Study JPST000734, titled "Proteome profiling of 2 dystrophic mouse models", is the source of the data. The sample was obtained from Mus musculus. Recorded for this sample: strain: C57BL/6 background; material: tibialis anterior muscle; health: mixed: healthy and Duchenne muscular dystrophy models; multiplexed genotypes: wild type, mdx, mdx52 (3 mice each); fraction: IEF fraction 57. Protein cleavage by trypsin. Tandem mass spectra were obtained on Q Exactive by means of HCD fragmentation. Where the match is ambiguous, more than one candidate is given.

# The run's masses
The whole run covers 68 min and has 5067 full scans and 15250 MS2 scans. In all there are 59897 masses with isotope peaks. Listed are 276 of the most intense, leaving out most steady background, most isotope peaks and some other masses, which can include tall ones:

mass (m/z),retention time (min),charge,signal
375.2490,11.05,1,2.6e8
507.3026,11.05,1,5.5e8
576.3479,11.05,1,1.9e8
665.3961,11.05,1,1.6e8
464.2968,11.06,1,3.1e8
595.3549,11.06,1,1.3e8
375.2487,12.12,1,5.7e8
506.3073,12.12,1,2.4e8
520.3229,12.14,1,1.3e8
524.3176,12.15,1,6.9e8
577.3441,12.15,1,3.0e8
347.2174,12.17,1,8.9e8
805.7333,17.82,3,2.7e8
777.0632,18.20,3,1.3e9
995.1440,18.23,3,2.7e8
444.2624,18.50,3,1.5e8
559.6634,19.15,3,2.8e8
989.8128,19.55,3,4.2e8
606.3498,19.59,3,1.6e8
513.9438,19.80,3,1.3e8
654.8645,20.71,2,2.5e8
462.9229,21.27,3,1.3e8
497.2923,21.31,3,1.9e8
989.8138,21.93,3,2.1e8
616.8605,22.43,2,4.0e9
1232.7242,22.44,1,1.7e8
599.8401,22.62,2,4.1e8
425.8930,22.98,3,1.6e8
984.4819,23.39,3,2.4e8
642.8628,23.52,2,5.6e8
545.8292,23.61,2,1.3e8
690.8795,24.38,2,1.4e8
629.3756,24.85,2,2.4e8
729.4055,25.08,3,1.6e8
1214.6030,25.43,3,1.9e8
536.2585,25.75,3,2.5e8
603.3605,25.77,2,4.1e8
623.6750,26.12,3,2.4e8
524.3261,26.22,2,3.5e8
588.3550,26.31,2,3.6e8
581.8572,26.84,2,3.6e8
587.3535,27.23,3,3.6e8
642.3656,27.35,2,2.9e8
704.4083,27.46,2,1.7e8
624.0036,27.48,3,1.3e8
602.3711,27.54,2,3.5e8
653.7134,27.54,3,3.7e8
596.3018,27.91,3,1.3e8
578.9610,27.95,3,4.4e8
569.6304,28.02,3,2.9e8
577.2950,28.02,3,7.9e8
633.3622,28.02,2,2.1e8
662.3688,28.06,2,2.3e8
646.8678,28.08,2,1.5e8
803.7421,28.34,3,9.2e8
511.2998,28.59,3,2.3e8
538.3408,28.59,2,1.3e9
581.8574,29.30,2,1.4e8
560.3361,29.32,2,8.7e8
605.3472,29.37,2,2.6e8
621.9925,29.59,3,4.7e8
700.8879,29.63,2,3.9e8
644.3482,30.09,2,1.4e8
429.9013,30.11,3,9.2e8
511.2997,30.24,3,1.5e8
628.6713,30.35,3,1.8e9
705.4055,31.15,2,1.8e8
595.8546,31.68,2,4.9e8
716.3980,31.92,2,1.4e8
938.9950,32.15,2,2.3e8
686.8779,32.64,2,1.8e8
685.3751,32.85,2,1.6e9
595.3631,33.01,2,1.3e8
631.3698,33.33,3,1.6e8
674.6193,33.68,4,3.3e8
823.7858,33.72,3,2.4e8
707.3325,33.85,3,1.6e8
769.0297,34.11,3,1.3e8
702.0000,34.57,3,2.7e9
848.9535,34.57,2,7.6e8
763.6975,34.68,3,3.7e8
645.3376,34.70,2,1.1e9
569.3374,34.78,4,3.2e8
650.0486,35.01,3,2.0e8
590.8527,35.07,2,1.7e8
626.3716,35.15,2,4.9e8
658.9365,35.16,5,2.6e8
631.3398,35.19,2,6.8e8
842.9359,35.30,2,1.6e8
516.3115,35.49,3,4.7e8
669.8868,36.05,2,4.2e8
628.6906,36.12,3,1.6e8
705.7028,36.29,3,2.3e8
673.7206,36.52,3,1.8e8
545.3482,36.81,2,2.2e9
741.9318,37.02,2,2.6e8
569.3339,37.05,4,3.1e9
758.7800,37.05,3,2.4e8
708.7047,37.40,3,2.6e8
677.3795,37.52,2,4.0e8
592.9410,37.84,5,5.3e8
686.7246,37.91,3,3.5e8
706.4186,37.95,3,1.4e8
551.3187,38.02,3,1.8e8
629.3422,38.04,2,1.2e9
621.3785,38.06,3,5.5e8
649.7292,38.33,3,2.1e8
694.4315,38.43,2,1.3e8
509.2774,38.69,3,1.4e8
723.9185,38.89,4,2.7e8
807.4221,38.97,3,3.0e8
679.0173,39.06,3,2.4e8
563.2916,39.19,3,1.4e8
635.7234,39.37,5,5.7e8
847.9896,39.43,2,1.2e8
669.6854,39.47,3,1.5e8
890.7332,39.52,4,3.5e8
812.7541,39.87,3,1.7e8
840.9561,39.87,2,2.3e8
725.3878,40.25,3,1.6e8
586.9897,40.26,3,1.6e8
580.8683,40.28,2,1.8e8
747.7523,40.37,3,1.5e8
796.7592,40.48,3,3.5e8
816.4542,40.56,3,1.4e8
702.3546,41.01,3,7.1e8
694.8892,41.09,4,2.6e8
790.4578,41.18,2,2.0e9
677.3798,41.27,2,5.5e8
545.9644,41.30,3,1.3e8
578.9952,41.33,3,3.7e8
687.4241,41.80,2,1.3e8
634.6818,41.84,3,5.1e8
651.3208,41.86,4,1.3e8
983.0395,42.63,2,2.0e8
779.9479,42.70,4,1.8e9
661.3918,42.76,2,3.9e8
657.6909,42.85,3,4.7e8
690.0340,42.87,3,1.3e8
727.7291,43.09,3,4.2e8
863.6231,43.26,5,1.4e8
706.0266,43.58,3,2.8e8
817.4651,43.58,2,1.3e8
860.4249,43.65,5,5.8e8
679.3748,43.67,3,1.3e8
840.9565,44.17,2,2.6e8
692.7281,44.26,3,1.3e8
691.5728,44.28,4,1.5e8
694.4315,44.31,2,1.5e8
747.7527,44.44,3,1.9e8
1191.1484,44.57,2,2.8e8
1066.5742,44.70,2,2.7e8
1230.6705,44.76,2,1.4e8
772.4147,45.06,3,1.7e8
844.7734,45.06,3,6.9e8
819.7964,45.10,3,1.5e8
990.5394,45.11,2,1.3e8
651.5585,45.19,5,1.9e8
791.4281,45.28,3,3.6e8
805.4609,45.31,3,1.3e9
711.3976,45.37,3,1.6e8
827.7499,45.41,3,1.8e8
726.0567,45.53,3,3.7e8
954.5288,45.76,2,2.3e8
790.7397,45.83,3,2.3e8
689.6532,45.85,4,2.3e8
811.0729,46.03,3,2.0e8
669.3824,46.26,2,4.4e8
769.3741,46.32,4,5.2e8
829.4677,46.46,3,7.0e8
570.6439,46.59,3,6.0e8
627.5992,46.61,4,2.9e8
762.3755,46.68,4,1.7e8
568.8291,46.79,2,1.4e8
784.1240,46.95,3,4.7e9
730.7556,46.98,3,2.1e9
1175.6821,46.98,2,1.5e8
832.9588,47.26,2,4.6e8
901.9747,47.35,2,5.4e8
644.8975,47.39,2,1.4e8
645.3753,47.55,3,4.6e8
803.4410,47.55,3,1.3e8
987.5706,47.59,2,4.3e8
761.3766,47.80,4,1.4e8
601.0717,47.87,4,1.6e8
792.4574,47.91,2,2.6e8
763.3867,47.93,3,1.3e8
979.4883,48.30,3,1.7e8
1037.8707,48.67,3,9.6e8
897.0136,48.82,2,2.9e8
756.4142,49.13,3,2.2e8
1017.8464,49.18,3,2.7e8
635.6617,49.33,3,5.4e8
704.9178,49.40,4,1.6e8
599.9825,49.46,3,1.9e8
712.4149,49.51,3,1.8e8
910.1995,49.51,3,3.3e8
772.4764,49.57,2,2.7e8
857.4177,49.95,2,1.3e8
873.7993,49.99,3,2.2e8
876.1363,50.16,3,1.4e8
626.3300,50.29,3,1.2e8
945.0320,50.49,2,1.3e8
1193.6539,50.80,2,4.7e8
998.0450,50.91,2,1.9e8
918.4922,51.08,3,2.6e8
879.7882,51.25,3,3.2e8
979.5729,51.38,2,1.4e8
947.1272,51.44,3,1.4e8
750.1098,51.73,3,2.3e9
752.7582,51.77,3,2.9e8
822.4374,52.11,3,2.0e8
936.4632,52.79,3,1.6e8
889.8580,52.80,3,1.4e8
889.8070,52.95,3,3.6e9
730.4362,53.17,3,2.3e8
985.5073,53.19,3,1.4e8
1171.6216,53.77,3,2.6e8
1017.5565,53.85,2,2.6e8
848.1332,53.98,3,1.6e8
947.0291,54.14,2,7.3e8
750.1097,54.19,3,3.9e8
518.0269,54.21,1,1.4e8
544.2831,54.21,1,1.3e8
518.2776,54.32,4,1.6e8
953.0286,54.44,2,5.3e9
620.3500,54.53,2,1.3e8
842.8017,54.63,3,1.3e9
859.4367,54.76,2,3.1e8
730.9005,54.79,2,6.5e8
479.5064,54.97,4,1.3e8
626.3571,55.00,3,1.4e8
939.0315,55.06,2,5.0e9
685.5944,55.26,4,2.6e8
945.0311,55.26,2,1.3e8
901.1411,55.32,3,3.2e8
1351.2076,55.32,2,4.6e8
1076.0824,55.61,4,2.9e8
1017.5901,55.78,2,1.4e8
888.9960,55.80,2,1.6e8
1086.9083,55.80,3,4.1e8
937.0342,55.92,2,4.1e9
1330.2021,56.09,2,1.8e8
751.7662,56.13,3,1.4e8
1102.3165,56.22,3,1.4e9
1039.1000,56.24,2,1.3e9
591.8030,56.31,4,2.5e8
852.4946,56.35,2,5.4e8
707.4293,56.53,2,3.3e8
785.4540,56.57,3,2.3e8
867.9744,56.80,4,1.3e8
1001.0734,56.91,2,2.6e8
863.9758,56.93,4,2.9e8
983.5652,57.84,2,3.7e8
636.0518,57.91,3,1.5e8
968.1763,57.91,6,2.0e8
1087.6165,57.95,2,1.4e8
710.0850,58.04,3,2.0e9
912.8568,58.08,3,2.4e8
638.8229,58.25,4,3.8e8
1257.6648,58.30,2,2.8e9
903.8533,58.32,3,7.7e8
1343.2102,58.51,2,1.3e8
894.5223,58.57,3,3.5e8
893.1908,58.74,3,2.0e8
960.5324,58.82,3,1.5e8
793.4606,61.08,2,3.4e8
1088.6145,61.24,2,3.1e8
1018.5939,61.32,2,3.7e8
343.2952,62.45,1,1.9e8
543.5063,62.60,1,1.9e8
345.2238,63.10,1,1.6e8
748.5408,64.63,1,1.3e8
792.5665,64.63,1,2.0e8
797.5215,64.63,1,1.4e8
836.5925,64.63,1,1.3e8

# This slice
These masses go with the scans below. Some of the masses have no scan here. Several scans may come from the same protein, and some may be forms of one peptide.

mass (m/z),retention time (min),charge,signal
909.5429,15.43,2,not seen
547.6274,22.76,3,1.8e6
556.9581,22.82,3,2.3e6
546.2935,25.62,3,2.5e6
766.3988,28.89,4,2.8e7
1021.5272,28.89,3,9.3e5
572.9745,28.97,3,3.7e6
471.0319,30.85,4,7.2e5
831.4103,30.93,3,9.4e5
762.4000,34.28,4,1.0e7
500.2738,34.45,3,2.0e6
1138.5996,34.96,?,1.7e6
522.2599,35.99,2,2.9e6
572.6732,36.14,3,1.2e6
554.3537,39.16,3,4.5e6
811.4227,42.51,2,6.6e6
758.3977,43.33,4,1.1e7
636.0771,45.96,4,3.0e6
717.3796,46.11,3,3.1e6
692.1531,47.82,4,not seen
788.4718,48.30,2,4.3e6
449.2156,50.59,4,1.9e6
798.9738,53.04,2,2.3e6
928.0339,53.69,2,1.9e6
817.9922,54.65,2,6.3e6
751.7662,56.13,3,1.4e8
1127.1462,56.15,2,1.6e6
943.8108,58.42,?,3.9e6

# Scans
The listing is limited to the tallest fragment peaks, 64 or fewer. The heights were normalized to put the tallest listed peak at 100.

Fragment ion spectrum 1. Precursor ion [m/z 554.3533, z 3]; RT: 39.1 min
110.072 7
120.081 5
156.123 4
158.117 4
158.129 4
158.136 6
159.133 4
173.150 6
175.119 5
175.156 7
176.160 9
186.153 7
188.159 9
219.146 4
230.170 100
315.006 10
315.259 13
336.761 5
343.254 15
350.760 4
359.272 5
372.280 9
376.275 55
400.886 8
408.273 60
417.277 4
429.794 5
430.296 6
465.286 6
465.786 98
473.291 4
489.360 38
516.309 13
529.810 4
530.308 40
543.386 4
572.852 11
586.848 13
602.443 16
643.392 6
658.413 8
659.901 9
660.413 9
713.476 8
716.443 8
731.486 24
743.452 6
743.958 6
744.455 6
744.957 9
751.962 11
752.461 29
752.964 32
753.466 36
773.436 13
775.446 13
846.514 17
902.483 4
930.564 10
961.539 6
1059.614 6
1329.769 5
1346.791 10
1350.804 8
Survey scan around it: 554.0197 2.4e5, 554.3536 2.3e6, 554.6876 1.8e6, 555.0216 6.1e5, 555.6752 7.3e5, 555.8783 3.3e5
Interpreted peaks:
376.28 y1
489.36 y2
602.44 y3
731.49 y4
846.51 y5
961.54 y6
659.90 y7²⁺
343.25 b1
350.76 b2²⁺
408.27 b3²⁺
930.56 b4
465.79 b4²⁺
1059.61 b5
530.31 b5²⁺
586.85 b6²⁺
643.39 b7²⁺
713.48 y4-H2O
315.26 a1
473.29 int. K[+229.1629]D
230.17 whole tag
Putative IDs: {"[+229.1629]-LK[+229.1629]DDEILK[+229.1629]": "95%"}
Source protein: Protein sel-1 homolog 3 (Sel1l3, Q80TS8)

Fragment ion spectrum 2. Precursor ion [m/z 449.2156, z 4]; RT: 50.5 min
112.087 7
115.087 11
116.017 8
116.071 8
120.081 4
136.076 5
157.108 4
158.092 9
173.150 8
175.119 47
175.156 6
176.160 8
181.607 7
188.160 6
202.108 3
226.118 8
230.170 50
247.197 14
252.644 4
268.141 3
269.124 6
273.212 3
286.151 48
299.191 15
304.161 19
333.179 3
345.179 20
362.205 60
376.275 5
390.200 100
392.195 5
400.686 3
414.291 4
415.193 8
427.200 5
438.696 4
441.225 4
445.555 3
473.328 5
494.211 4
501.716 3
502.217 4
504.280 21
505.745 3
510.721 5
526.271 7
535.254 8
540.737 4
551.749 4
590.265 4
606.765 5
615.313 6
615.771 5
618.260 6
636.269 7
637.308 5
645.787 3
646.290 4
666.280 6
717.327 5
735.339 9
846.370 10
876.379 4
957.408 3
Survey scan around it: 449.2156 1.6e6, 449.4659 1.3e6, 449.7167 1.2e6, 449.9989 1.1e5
Interpreted peaks:
175.12 y1
304.16 y2
540.74 y8²⁺
390.20 b1
615.31 b3
157.11 y1-H2O
158.09 y1-NH3
286.15 y2-H2O
645.79 y10-NH3²⁺
362.21 a1
226.12 int. PQ
112.09 imm(R-NH3)
120.08 imm(F)
136.08 imm(Y)
230.17 whole tag
646.29 y10-NH3²⁺ isotope
Putative IDs: {"[+229.1629]-C[+57.0215]PQVVISFYEER, carrying a calcium ion in place of two protons (+37.947 Da) at an undetermined site": "25%"}
Source protein: Chromobox protein homolog 1 (Cbx1, P83917), if the peptide is right

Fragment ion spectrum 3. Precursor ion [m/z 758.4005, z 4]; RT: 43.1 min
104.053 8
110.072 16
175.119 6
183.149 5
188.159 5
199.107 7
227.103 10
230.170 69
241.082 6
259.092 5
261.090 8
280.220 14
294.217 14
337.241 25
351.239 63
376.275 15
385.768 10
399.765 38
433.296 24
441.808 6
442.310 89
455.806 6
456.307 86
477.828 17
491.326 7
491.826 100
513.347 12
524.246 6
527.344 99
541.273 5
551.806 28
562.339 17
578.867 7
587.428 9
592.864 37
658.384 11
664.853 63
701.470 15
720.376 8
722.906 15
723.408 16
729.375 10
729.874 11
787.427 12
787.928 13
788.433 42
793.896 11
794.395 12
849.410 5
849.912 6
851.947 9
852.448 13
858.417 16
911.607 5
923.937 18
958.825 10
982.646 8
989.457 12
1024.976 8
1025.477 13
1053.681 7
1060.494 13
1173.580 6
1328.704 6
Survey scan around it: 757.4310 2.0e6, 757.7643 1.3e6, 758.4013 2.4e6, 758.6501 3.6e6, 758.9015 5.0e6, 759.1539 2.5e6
Interpreted peaks:
376.28 y1
433.30 y2
562.34 y3
788.43 y5
551.81 y8²⁺
1328.70 y10
664.85 y10²⁺
729.38 y11²⁺
793.90 y12²⁺
858.42 y13²⁺
923.94 y14²⁺
989.46 y15²⁺
1024.98 y16²⁺
1060.49 y17²⁺
587.43 b1
294.22 b1²⁺
701.47 b2
351.24 b2²⁺
399.77 b3²⁺
911.61 b4
456.31 b4²⁺
982.65 b5
491.83 b5²⁺
1053.68 b6
527.34 b6²⁺
592.86 b7²⁺
658.38 b8²⁺
722.91 b9²⁺
787.43 b10²⁺
851.95 b11²⁺
849.41 y13-H2O²⁺
199.11 int. EP-CO
227.10 int. EP
241.08 int. EE-H2O
259.09 int. EE
261.09 int. ME
541.27 int. PESAR
104.05 imm(M)
230.17 whole tag
723.41 b9²⁺ isotope
729.87 y11²⁺ isotope
787.93 b10²⁺ isotope
794.40 y12²⁺ isotope
849.91 y13-H2O²⁺ isotope
852.45 b11²⁺ isotope
1025.48 y16²⁺ isotope
Putative IDs: {"[+229.1629]-K[+229.1629]NPLAAMMEEEPESARPEEGK[+229.1629]": "99%"}
Source protein: SH3 and cysteine-rich domain-containing protein 3 (Stac3, Q8BZ71)

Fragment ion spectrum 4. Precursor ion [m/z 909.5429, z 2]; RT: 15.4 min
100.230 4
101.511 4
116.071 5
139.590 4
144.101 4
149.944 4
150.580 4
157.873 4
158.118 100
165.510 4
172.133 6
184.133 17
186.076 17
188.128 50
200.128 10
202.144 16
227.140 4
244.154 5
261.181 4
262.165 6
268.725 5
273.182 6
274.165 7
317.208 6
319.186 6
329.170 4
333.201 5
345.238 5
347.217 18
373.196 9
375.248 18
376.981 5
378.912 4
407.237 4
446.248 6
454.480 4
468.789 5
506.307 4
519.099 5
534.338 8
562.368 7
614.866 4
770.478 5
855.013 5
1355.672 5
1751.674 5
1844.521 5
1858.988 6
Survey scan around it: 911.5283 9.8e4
Interpreted peaks: no assignments
Putative IDs: unknown

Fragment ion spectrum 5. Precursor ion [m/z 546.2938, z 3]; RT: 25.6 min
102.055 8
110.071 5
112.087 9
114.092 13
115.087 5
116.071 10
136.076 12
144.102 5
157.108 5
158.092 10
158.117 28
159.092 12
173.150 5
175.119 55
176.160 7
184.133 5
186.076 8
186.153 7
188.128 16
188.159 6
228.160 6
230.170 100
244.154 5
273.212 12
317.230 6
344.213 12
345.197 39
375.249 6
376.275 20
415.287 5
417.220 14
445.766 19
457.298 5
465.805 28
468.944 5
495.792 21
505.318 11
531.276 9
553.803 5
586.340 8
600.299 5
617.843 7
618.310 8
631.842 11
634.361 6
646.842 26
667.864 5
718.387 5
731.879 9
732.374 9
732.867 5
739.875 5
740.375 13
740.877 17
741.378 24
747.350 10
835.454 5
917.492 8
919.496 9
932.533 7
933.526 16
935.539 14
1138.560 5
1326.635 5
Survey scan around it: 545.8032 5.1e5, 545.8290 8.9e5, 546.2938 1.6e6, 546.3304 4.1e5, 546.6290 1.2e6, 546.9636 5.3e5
Interpreted peaks:
175.12 y1
445.77 y6²⁺
553.80 y8²⁺
646.84 y9²⁺
345.20 b1
531.28 b2
618.31 b3
747.35 b4
631.84 b7²⁺
731.88 b9²⁺
157.11 y1-H2O
158.09 y1-NH3
600.30 b3-H2O
102.06 imm(E)
112.09 imm(R-NH3)
159.09 imm(W)
230.17 whole tag
732.37 b9²⁺ isotope
Putative IDs: {"[+229.1629]-DWSETGK[+229.1629]AER": "99%"}
Source protein: Carnosine N-methyltransferase (Carnmt1, Q80UY1)

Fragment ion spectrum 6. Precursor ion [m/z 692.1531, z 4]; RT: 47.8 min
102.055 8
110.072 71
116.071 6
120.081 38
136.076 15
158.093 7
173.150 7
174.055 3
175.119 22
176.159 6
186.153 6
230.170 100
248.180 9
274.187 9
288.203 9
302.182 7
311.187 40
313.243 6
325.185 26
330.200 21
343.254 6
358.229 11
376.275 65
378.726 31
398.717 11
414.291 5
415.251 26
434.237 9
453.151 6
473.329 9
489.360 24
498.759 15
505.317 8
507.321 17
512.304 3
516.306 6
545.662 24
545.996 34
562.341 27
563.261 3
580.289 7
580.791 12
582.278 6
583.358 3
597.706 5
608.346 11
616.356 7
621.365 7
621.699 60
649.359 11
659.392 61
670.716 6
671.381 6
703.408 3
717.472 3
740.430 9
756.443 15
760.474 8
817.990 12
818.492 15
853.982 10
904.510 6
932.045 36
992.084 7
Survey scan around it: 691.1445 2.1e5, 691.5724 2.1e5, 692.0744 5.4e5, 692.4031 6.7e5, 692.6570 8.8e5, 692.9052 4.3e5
Interpreted peaks:
376.28 y1
505.32 y2
562.34 y3
659.39 y4
330.20 y4²⁺
756.44 y5
378.73 y5²⁺
760.47 b7²⁺
507.32 b7³⁺
817.99 b8²⁺
545.66 b8³⁺
583.36 b9³⁺
932.05 b10²⁺
621.70 b10³⁺
670.72 b11³⁺
717.47 b2-NH3
102.06 imm(E)
120.08 imm(F)
230.17 whole tag
546.00 b8³⁺ isotope
818.49 b8²⁺ isotope
Putative IDs: {"[+229.1629]-FK[+229.1629]ALEK[+229.1629]DDLDFPPGEK[+229.1629]": "99%"}
Source protein: SH3 and cysteine-rich domain-containing protein 3 (Stac3, Q8BZ71)

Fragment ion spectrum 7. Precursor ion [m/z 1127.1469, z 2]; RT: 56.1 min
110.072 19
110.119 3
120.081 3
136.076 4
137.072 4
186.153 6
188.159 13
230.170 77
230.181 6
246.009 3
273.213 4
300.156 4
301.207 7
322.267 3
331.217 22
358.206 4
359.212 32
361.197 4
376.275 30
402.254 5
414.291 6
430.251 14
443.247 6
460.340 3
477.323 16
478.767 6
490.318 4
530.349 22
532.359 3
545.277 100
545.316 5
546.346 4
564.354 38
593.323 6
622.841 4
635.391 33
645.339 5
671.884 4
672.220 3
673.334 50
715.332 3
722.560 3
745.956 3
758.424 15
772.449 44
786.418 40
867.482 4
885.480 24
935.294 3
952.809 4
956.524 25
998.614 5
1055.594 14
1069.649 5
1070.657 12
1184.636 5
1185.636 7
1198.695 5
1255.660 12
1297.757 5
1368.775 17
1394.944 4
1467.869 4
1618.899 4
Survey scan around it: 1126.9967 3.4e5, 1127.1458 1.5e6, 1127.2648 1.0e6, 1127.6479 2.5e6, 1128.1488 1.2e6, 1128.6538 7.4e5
Interpreted peaks:
376.28 y1
477.32 y2
564.35 y3
635.39 y4
772.45 y5
998.61 y7
1069.65 y8
1198.70 y9
1297.76 y10
1467.87 y12
359.21 b1
430.25 b2
545.28 b3
673.33 b4
786.42 b5
885.48 b6
956.52 b7
1055.59 b8
1184.64 b9
1255.66 b10
1618.90 b13
546.35 y3-H2O
867.48 b6-H2O
331.22 a1
402.25 a2
645.34 a4
758.42 a5
300.16 int. AVE
110.07 imm(H)
230.17 whole tag
1185.64 b9 isotope
Putative IDs: {"[+229.1629]-EADQLVAVEALIHASTK[+229.1629]": "99%"}
Source protein: Protein unc-45 homolog B (Unc45b, Q8CGY6)

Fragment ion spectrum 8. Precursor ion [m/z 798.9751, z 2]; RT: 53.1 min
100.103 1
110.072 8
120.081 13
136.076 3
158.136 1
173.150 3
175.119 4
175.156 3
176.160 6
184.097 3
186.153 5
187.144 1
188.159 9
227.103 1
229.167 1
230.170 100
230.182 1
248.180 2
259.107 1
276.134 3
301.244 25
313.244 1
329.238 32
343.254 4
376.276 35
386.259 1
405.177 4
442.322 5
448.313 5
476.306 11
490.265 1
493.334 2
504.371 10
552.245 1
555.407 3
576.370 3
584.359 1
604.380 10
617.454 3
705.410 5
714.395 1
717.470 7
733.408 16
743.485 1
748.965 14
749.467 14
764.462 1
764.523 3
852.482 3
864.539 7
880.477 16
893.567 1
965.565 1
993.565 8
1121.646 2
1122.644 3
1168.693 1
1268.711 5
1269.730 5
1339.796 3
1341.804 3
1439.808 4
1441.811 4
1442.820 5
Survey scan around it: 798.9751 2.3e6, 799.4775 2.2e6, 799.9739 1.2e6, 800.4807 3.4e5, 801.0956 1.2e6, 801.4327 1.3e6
Interpreted peaks:
376.28 y1
717.47 y3
864.54 y4
1121.65 y6
1268.71 y7
329.24 b1
476.31 b2
733.41 b4
880.48 b5
993.57 b6
301.24 a1
448.31 a2
576.37 a3
705.41 a4
852.48 a5
965.57 a6
276.13 int. FQ
405.18 int. FQE
552.25 int. FQEF
120.08 imm(F)
230.17 whole tag
1122.64 y6 isotope
Putative IDs: {"[+229.1629]-VFQEFIK[+100.0160]K[+229.1629]": "85%"}
Source protein: Annexin A6 (Anxa6, P14824)

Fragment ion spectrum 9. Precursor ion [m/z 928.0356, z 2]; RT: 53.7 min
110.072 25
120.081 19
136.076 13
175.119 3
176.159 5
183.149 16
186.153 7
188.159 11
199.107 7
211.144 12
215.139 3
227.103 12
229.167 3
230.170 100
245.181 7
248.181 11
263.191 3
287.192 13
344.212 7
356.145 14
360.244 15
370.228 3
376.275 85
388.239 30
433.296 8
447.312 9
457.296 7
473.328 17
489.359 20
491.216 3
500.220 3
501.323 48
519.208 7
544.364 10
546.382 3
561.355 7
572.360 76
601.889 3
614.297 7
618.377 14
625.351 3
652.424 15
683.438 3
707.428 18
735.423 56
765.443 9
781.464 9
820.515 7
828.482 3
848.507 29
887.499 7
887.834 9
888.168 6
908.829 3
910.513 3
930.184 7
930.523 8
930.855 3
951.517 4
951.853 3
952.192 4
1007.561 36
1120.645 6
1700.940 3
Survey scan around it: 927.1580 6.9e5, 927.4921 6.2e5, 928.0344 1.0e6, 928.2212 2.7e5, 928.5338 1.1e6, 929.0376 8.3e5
Interpreted peaks:
376.28 y1
489.36 y2
652.42 y3
781.46 y4
910.51 y5
1007.56 y6
1120.65 y7
287.19 b1
388.24 b2
501.32 b3
572.36 b4
735.42 b5
848.51 b6
370.23 b2-H2O
360.24 a2
473.33 a3
544.36 a4
707.43 a5
820.52 a6
183.15 int. LP-CO
199.11 int. PE-CO
211.14 int. LP
215.14 int. TL
227.10 int. PE
356.15 int. PEE
519.21 int. PEEY
136.08 imm(Y)
230.17 whole tag
Putative IDs: {"[+229.1629]-GTLAYLPEEYIK[+229.1629]": "99%"}
Source protein: Interleukin-1 receptor-associated kinase 1 (Irak1, Q62406)

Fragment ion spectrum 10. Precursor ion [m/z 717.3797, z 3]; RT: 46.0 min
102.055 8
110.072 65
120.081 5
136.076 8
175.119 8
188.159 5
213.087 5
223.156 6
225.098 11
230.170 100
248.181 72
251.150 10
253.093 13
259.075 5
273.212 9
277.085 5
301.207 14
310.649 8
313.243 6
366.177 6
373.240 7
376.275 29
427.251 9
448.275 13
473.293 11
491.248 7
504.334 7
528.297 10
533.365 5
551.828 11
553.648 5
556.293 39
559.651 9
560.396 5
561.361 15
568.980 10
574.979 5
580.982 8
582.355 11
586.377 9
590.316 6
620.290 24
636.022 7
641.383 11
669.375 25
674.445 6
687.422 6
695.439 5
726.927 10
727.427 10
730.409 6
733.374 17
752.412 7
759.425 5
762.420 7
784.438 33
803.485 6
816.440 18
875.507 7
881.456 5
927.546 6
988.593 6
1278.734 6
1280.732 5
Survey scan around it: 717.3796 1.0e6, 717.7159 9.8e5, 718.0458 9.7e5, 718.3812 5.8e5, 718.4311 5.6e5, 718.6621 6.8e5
Interpreted peaks:
927.55 y6
491.25 b2
620.29 b3
733.37 b4
427.25 b2-CH4SO
556.29 b3-CH4SO
669.38 b4-CH4SO
102.06 imm(E)
110.07 imm(H)
230.17 whole tag
Putative IDs: {"[+229.1629]-M[+15.9949]NEIM[+15.9949]ETLK[+229.1629]DHLSV": "90%"}
Source protein: BRCA2 and CDKN1A-interacting protein (Bccip, Q9CWI3)

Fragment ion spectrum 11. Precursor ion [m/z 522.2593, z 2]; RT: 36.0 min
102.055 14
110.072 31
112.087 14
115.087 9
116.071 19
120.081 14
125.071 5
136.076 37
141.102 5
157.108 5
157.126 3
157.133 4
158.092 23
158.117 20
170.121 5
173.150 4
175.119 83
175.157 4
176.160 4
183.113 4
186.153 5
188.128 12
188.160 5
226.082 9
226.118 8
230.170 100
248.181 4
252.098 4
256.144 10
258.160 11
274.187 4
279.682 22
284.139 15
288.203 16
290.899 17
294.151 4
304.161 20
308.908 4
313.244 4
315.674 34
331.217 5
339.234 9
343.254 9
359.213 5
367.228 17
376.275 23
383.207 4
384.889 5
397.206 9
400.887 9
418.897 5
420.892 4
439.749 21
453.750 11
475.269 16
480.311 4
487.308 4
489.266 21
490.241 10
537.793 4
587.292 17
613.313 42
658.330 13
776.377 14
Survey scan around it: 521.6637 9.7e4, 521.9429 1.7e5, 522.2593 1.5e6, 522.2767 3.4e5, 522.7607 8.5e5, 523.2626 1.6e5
Interpreted peaks: no assignments
Putative IDs: no confident match

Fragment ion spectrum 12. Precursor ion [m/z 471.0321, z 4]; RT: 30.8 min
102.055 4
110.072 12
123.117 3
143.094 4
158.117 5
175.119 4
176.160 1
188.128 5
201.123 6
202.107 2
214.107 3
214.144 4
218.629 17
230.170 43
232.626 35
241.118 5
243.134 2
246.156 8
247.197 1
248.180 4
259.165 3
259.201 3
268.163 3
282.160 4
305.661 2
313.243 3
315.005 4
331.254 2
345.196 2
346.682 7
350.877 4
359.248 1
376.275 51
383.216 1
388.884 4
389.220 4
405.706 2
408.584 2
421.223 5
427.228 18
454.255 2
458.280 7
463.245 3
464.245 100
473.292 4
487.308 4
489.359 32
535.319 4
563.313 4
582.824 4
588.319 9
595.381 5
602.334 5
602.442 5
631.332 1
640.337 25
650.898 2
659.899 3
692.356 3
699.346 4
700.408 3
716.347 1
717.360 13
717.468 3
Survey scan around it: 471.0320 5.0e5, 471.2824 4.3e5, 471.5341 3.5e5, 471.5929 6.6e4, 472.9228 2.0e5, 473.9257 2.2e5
Interpreted peaks:
376.28 y1
489.36 y2
602.44 y3
717.47 y4
595.38 y6²⁺
659.90 y7²⁺
473.29 y8³⁺
464.25 b2
232.63 b2²⁺
563.31 b3
282.16 b3²⁺
692.36 b4
346.68 b4²⁺
582.82 b6²⁺
388.88 b6³⁺
640.34 b7²⁺
427.23 b7³⁺
359.25 y1-NH3
650.90 y7-H2O²⁺
631.33 b7-H2O²⁺
535.32 a3
487.31 int. EK[+229.1629]
588.32 int. K[+229.1629]DD
602.33 int. EK[+229.1629]D
717.36 int. EK[+229.1629]DD
102.06 imm(E)
110.07 imm(H)
230.17 whole tag
389.22 b6³⁺ isotope
Putative IDs: {"[+229.1629]-D[-18.0106]HVEK[+229.1629]DDIIK[+229.1629]": "70%"}
Source protein: Kelch-like protein 41 (Klhl41, A2AUC9), if the peptide is right

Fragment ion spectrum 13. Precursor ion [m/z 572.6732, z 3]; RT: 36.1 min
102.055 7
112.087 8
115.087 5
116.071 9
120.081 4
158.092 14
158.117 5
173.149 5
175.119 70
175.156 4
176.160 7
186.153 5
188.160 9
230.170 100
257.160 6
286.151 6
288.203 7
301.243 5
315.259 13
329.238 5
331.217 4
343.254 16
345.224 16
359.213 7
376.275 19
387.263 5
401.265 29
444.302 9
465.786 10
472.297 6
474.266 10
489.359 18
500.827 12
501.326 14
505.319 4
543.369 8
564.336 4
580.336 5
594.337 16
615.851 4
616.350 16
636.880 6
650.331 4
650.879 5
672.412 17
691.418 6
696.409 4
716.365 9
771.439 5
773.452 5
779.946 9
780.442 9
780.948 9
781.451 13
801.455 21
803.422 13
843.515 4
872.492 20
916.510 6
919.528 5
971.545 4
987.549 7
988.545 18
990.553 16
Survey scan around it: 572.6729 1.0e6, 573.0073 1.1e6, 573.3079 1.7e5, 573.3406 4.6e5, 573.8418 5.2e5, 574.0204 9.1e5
Interpreted peaks:
175.12 y1
500.83 y6²⁺
359.21 b1
472.30 b2
716.37 b4
594.34 b6²⁺
650.88 b7²⁺
158.09 y1-NH3
286.15 y2-NH3
331.22 a1
444.30 a2
102.06 imm(E)
112.09 imm(R-NH3)
230.17 whole tag
501.33 y6²⁺ isotope
Putative IDs: {"[+229.1629]-ELEDK[+229.1629]NILQR": "99%"}
Source protein: Phosphatase and actin regulator (Phactr2, B1AVP0)

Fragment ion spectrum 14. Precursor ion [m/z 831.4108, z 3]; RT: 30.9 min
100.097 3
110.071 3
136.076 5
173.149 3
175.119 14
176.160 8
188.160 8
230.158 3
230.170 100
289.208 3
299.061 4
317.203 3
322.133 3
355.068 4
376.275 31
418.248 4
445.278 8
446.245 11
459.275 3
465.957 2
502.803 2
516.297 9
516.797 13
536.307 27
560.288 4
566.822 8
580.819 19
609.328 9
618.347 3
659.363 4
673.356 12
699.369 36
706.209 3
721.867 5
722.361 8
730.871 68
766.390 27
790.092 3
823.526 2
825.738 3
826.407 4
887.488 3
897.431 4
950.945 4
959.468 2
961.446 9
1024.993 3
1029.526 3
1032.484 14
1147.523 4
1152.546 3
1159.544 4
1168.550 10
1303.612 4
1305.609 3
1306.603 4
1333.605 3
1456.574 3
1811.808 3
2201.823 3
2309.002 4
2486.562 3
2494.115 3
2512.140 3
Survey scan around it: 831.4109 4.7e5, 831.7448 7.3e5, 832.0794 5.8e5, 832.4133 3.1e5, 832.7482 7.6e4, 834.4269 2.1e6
Interpreted peaks:
376.28 y1
536.31 y2
699.37 y3
961.45 y5
1032.48 y6
1147.52 y7
317.20 b1
446.25 b2
560.29 b3
459.28 b4²⁺
516.30 b5²⁺
580.82 b6²⁺
609.33 b7²⁺
673.36 b8²⁺
730.87 b9²⁺
766.39 b10²⁺
897.43 b12²⁺
721.87 b9-H2O²⁺
722.36 b9-NH3²⁺
289.21 a1
418.25 a2
825.74 p-NH3³⁺
136.08 imm(Y)
230.17 whole tag
Putative IDs: {"[+229.1629]-SENK[+229.1629]NEGQDAMMYC[+57.0215]K[+229.1629]": "99%"}
Source protein: Neuroplastin (Nptn, P97300)

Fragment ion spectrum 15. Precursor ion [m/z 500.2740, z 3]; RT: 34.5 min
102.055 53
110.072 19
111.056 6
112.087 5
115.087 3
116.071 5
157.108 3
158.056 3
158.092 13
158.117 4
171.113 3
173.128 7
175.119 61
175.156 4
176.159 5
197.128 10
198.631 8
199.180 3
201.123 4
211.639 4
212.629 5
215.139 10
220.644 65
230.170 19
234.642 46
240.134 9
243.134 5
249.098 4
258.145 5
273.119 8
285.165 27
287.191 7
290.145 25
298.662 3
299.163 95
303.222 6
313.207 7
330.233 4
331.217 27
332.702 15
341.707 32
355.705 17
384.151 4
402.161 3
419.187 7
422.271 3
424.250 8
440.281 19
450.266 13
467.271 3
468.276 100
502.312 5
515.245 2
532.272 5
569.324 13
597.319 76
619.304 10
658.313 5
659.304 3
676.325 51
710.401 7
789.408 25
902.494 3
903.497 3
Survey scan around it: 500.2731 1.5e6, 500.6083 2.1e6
Interpreted peaks:
175.12 y1
290.15 y2
419.19 y3
532.27 y4
619.30 y5
676.33 y6
789.41 y7
902.49 y8
331.22 b1
468.28 b2
234.64 b2²⁺
597.32 b3
299.16 b3²⁺
710.40 b4
355.71 b4²⁺
157.11 y1-H2O
158.09 y1-NH3
273.12 y2-NH3
402.16 y3-NH3
515.25 y4-NH3
658.31 y6-H2O
659.30 y6-NH3
450.27 b2-H2O
303.22 a1
440.28 a2
569.32 a3
171.11 int. LG
173.13 int. SL-CO
201.12 int. SL
215.14 int. EI-CO
240.13 int. LGS-H2O
243.13 int. EI
258.15 int. LGS
102.06 imm(E)
110.07 imm(H)
112.09 imm(R-NH3)
230.17 whole tag
903.50 y8 isotope
Putative IDs: {"[+229.1629]-THEILGSLEDR": "99%"}
Source protein: Nestin (Nes, Q6P5H2)

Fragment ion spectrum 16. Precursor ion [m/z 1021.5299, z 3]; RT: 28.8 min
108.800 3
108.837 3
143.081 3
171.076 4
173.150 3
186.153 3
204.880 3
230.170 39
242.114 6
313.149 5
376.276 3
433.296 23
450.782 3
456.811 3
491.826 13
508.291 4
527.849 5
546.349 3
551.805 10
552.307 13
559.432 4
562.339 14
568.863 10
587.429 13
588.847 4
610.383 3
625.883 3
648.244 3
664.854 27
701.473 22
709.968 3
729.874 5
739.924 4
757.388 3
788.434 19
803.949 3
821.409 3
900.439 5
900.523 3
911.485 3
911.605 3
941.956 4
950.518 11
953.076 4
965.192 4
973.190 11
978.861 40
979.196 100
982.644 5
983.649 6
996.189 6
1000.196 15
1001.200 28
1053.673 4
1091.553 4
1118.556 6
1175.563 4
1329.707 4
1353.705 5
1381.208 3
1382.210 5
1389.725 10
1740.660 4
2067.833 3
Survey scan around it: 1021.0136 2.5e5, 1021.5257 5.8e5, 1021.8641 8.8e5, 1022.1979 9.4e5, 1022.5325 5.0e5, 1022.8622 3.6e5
Against scan 3, the neutral mass is about 31.99 Da heavier. The peaks in common include scan 3's b5²⁺, b6, y1, y2, y3, y5, y8²⁺ and y10²⁺.
Interpreted peaks:
376.28 y1
433.30 y2
562.34 y3
788.43 y5
508.29 y7²⁺
551.81 y8²⁺
664.85 y10²⁺
587.43 b1
701.47 b2
911.61 b4
982.64 b5
491.83 b5²⁺
1053.67 b6
559.43 a1
1000.20 p-CH4SO³⁺
230.17 whole tag
552.31 y8²⁺ isotope
983.65 b5 isotope
Putative IDs: {"[+229.1629]-K[+229.1629]NPLAAM[+15.9949]M[+15.9949]EEEPESARPEEGK[+229.1629]": "99%"}
Source protein: SH3 and cysteine-rich domain-containing protein 3 (Stac3, Q8BZ71)

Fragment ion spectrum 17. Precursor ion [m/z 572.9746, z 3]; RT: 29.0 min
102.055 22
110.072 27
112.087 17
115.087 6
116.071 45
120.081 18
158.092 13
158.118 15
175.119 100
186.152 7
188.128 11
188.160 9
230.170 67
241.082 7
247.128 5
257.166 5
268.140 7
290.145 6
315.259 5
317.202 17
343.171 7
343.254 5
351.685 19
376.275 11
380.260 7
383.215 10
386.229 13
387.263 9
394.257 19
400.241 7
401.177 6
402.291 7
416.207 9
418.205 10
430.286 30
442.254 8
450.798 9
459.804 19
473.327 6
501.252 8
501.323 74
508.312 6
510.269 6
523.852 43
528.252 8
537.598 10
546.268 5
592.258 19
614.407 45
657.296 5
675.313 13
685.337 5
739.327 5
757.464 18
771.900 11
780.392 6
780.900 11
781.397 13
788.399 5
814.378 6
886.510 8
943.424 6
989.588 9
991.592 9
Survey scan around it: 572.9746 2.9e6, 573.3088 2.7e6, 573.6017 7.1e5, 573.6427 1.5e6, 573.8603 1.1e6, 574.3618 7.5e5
Interpreted peaks:
175.12 y1
290.15 y2
418.21 y3
351.69 y5²⁺
416.21 y6²⁺
317.20 b1
430.29 b2
501.32 b3
614.41 b4
757.46 b5
886.51 b6
771.90 b11²⁺
158.09 y1-NH3
401.18 y3-NH3
685.34 y5-NH3
343.17 y5-NH3²⁺
814.38 y6-NH3
943.42 y7-NH3
402.29 a2
473.33 a3
528.25 int. QRQD
102.06 imm(E)
112.09 imm(R-NH3)
230.17 whole tag
Putative IDs: {"[+229.1629]-SLALE[+14.0157]EEQRQDR": "90%"}
Source protein: Protein-cysteine N-palmitoyltransferase HHAT-like protein (Hhatl, Q9D1G3)

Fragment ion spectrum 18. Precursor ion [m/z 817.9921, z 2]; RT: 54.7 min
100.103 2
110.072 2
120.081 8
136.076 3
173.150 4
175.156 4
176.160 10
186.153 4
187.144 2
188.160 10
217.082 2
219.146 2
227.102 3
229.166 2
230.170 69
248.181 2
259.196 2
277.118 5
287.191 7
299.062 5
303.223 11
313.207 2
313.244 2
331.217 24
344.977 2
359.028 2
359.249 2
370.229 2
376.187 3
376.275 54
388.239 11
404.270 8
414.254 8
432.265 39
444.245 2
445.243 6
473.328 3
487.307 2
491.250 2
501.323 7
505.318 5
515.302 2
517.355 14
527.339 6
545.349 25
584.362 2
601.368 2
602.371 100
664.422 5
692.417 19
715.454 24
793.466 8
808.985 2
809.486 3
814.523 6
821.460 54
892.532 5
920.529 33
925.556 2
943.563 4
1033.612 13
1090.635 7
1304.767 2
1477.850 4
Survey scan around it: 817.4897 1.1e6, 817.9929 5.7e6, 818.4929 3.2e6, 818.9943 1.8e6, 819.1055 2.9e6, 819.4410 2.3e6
Interpreted peaks:
376.28 y1
505.32 y2
602.37 y3
715.45 y4
814.52 y5
943.56 y6
1090.64 y7
1304.77 y9
331.22 b1
432.27 b2
545.35 b3
692.42 b4
821.46 b5
920.53 b6
1033.61 b7
359.25 y1-NH3
487.31 y2-H2O
584.36 y3-H2O
925.56 y6-H2O
414.25 b2-H2O
527.34 b3-H2O
303.22 a1
404.27 a2
517.36 a3
664.42 a4
793.47 a5
892.53 a6
808.99 p-H2O²⁺
809.49 p-NH3²⁺
227.10 int. PE
277.12 int. FE
376.19 int. FEV
491.25 int. TIFE
120.08 imm(F)
230.17 whole tag
Putative IDs: {"[+229.1629]-TTIFEVLPEK[+229.1629]": "99%"}
Source protein: Serotransferrin (Tf, Q921I1)

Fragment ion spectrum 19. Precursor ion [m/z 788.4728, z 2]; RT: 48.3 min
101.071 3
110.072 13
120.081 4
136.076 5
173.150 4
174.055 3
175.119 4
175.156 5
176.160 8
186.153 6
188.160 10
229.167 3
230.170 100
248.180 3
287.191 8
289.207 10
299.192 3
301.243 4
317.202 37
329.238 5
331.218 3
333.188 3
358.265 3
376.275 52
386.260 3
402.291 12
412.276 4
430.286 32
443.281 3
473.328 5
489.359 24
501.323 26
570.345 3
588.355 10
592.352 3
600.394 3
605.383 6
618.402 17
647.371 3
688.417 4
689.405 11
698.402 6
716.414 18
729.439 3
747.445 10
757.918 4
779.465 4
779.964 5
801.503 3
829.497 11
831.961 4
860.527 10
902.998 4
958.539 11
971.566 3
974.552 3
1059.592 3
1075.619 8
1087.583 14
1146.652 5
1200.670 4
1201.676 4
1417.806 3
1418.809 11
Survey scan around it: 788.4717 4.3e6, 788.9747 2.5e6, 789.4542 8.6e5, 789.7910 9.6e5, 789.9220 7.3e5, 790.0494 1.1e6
Interpreted peaks:
376.28 y1
489.36 y2
618.40 y3
747.45 y4
860.53 y5
1075.62 y7
1146.65 y8
317.20 b1
430.29 b2
501.32 b3
588.36 b4
716.41 b5
829.50 b6
958.54 b7
1087.58 b8
1200.67 b9
358.27 y1-H2O
600.39 y3-H2O
729.44 y4-H2O
971.57 y6-NH3
412.28 b2-H2O
570.35 b4-H2O
698.40 b5-H2O
289.21 a1
402.29 a2
473.33 a3
688.42 a5
801.50 a6
1059.59 a8
779.47 p-H2O²⁺
779.96 p-NH3²⁺
101.07 imm(Q)
230.17 whole tag
1201.68 b9 isotope
Putative IDs: {"[+229.1629]-SLASQLEEIK[+229.1629]": "99%"}
Source protein: Leucine zipper protein 1 (Luzp1, Q8R4U7)

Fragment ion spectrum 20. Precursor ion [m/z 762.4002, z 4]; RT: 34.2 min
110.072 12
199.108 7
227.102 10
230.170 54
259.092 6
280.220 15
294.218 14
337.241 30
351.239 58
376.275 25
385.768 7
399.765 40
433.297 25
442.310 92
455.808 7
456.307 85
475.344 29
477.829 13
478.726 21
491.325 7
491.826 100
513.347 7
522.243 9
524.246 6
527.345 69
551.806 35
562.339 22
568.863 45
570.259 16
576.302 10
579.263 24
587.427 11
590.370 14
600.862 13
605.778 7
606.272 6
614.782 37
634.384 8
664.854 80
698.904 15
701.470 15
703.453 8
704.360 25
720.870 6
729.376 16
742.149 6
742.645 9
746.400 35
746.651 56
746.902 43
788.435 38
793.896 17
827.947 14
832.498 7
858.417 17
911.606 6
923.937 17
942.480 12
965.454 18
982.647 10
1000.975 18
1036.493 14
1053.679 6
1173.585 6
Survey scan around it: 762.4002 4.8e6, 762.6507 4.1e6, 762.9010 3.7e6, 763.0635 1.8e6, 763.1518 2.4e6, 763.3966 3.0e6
Against scan 16, this peptide measures about 16.00 Da lighter. Shared peaks include that scan's b5²⁺, b6, y1, y2, y3, y5, y8²⁺ and y10²⁺.
Interpreted peaks:
376.28 y1
433.30 y2
562.34 y3
788.44 y5
551.81 y8²⁺
664.85 y10²⁺
729.38 y11²⁺
793.90 y12²⁺
858.42 y13²⁺
923.94 y14²⁺
587.43 b1
294.22 b1²⁺
701.47 b2
351.24 b2²⁺
399.77 b3²⁺
911.61 b4
456.31 b4²⁺
982.65 b5
491.83 b5²⁺
1053.68 b6
527.35 b6²⁺
600.86 b7²⁺
746.40 p-CH4SO⁴⁺
199.11 int. EP-CO
227.10 int. EP
259.09 int. EE
230.17 whole tag
746.65 p-CH4SO⁴⁺ isotope
746.90 p-CH4SO⁴⁺ 2nd isotope
Putative IDs: {"[+229.1629]-K[+229.1629]NPLAAM[+15.9949]MEEEPESARPEEGK[+229.1629]": "98%"}
Source protein: SH3 and cysteine-rich domain-containing protein 3 (Stac3, Q8BZ71)

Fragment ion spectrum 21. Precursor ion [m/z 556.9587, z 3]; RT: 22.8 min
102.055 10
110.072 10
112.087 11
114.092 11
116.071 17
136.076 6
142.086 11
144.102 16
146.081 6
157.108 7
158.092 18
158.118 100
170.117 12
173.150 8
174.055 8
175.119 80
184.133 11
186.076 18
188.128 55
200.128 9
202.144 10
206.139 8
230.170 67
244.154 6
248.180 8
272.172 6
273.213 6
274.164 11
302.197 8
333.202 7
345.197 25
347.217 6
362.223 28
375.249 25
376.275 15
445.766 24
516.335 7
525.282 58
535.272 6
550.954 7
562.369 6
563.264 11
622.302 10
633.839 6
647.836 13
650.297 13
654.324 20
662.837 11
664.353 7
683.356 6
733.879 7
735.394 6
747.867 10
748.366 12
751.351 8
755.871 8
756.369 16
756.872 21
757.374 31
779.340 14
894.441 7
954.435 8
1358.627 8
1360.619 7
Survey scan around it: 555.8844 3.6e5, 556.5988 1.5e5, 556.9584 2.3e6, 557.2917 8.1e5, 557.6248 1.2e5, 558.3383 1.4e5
Against scan 5, this peptide measures about 31.99 Da heavier. The peaks in common include scan 5's b1, y1 and y6²⁺. Moved by the same mass, divided by the ion's charge: that scan's b2 to 563.26, b3 to 650.30, b4 to 779.34, b7²⁺ to 647.84, y9²⁺ to 662.84.
Interpreted peaks:
175.12 y1
445.77 y6²⁺
662.84 y9²⁺
345.20 b1
563.26 b2
650.30 b3
779.34 b4
647.84 b7²⁺
683.36 b8²⁺
157.11 y1-H2O
158.09 y1-NH3
654.32 y9-NH3²⁺
535.27 a2
622.30 a3
550.95 p-H2O³⁺
516.34 int. TGK[+229.1629]
102.06 imm(E)
112.09 imm(R-NH3)
230.17 whole tag
Putative IDs: {"[+229.1629]-DW[+31.9898]SETGK[+229.1629]AER": "90%"}
Source protein: Carnosine N-methyltransferase (Carnmt1, Q80UY1)

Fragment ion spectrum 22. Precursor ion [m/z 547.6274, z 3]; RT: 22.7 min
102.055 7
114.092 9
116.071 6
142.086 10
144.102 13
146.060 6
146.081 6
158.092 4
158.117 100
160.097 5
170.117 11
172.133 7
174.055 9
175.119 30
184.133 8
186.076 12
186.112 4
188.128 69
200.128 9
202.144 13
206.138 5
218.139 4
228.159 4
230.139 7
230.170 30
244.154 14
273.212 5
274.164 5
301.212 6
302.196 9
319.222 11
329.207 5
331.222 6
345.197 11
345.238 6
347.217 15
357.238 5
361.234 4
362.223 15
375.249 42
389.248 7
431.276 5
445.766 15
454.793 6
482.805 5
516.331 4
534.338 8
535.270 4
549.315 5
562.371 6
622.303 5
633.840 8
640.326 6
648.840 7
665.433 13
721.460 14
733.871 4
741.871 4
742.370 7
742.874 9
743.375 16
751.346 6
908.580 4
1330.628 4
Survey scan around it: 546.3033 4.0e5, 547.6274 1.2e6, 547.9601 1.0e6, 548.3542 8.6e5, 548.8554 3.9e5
Interpreted peaks:
175.12 y1
445.77 y6²⁺
648.84 y9²⁺
345.20 b1
535.27 b2
622.30 b3
751.35 b4
633.84 b7²⁺
158.09 y1-NH3
640.33 y9-NH3²⁺
102.06 imm(E)
230.17 whole tag
Putative IDs: {"[+229.1629]-DW[+3.9949]SETGK[+229.1629]AER": "40%"}
Source protein: Carnosine N-methyltransferase (Carnmt1, Q80UY1), if the peptide is right

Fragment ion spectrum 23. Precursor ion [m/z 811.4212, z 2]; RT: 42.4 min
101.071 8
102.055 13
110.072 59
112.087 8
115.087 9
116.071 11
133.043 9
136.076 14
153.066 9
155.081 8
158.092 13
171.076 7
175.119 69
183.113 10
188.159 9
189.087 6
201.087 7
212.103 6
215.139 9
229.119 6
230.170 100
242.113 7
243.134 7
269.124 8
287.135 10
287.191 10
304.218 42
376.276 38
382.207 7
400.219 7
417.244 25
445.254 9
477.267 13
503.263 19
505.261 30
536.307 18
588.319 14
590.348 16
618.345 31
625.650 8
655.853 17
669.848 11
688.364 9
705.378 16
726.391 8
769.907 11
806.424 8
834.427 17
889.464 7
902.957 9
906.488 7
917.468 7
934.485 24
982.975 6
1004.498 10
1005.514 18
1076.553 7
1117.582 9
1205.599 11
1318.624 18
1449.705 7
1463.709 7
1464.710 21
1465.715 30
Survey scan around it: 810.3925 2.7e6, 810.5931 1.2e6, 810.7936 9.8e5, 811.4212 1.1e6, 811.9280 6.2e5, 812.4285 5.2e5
Interpreted peaks:
175.12 y1
417.24 y3
688.36 y6
917.47 y8
1004.50 y9
1117.58 y10
287.19 b1
505.26 b2
618.35 b3
705.38 b4
806.42 b5
934.49 b6
1005.51 b7
1076.55 b8
1205.60 b9
158.09 y1-NH3
287.14 y2-NH3
400.22 y3-NH3
1318.62 y11-NH3
477.27 a2
590.35 a3
906.49 a6
101.07 imm(Q)
102.06 imm(E)
112.09 imm(R-NH3)
230.17 whole tag
Putative IDs: {"[+229.1629]-GW[+31.9898]LSTQAAELER": "90%"}
Source protein: Nestin (Nes, Q6P5H2)

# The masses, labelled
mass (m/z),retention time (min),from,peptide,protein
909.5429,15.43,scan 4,unknown,-
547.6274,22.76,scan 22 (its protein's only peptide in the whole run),[+229.1629]-DW[+3.9949]SETGK[+229.1629]AER (only a guess),"Carnmt1, if the peptide is right (rests on one peptide)"
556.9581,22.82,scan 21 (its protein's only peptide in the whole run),[+229.1629]-DW[+31.9898]SETGK[+229.1629]AER,Carnmt1 (rests on one peptide)
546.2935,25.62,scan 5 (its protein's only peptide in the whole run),[+229.1629]-DWSETGK[+229.1629]AER,Carnmt1 (rests on one peptide)
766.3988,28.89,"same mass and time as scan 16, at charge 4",[+229.1629]-K[+229.1629]NPLAAM[+15.9949]M[+15.9949]EEEPESARPEEGK[+229.1629],Stac3
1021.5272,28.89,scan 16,[+229.1629]-K[+229.1629]NPLAAM[+15.9949]M[+15.9949]EEEPESARPEEGK[+229.1629],Stac3
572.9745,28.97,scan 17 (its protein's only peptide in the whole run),[+229.1629]-SLALE[+14.0157]EEQRQDR,Hhatl (rests on one peptide)
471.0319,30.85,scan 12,[+229.1629]-D[-18.0106]HVEK[+229.1629]DDIIK[+229.1629] (uncertain),"Klhl41, if the peptide is right"
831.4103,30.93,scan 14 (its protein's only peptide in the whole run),[+229.1629]-SENK[+229.1629]NEGQDAMMYC[+57.0215]K[+229.1629],Nptn (rests on one peptide)
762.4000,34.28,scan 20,[+229.1629]-K[+229.1629]NPLAAM[+15.9949]MEEEPESARPEEGK[+229.1629],Stac3
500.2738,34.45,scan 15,[+229.1629]-THEILGSLEDR,Nes
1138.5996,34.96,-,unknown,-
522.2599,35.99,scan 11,unknown,-
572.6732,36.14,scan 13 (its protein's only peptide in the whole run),[+229.1629]-ELEDK[+229.1629]NILQR,Phactr2 (rests on one peptide)
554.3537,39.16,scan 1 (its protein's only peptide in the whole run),[+229.1629]-LK[+229.1629]DDEILK[+229.1629],Sel1l3 (rests on one peptide)
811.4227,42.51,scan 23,[+229.1629]-GW[+31.9898]LSTQAAELER,Nes
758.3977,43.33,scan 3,[+229.1629]-K[+229.1629]NPLAAMMEEEPESARPEEGK[+229.1629],Stac3
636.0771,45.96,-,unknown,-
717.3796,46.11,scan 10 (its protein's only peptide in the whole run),[+229.1629]-M[+15.9949]NEIM[+15.9949]ETLK[+229.1629]DHLSV,Bccip (rests on one peptide)
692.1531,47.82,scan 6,[+229.1629]-FK[+229.1629]ALEK[+229.1629]DDLDFPPGEK[+229.1629],Stac3
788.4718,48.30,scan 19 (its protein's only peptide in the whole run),[+229.1629]-SLASQLEEIK[+229.1629],Luzp1 (rests on one peptide)
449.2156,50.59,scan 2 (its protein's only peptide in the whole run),"[+229.1629]-C[+57.0215]PQVVISFYEER, carrying a calcium ion in place of two protons (+37.947 Da) at an undetermined site (only a guess)","Cbx1, if the peptide is right (rests on one peptide)"
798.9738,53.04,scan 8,[+229.1629]-VFQEFIK[+100.0160]K[+229.1629],Anxa6
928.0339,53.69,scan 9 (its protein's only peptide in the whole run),[+229.1629]-GTLAYLPEEYIK[+229.1629],Irak1 (rests on one peptide)
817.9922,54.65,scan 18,[+229.1629]-TTIFEVLPEK[+229.1629],Tf
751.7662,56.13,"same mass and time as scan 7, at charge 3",[+229.1629]-EADQLVAVEALIHASTK[+229.1629],Unc45b
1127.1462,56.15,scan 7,[+229.1629]-EADQLVAVEALIHASTK[+229.1629],Unc45b
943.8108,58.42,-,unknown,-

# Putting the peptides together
- Scans 3, 6, 16 and 20: 2 peptides of SH3 and cysteine-rich domain-containing protein 3 (Stac3, Q8BZ71). These scans cover residues 195-215 and 254-269 of its 360 residues.
- Scans 15 and 23: 2 peptides of Nestin (Nes, Q6P5H2). These scans cover residues 124-135 and 913-923 of its 1864 residues.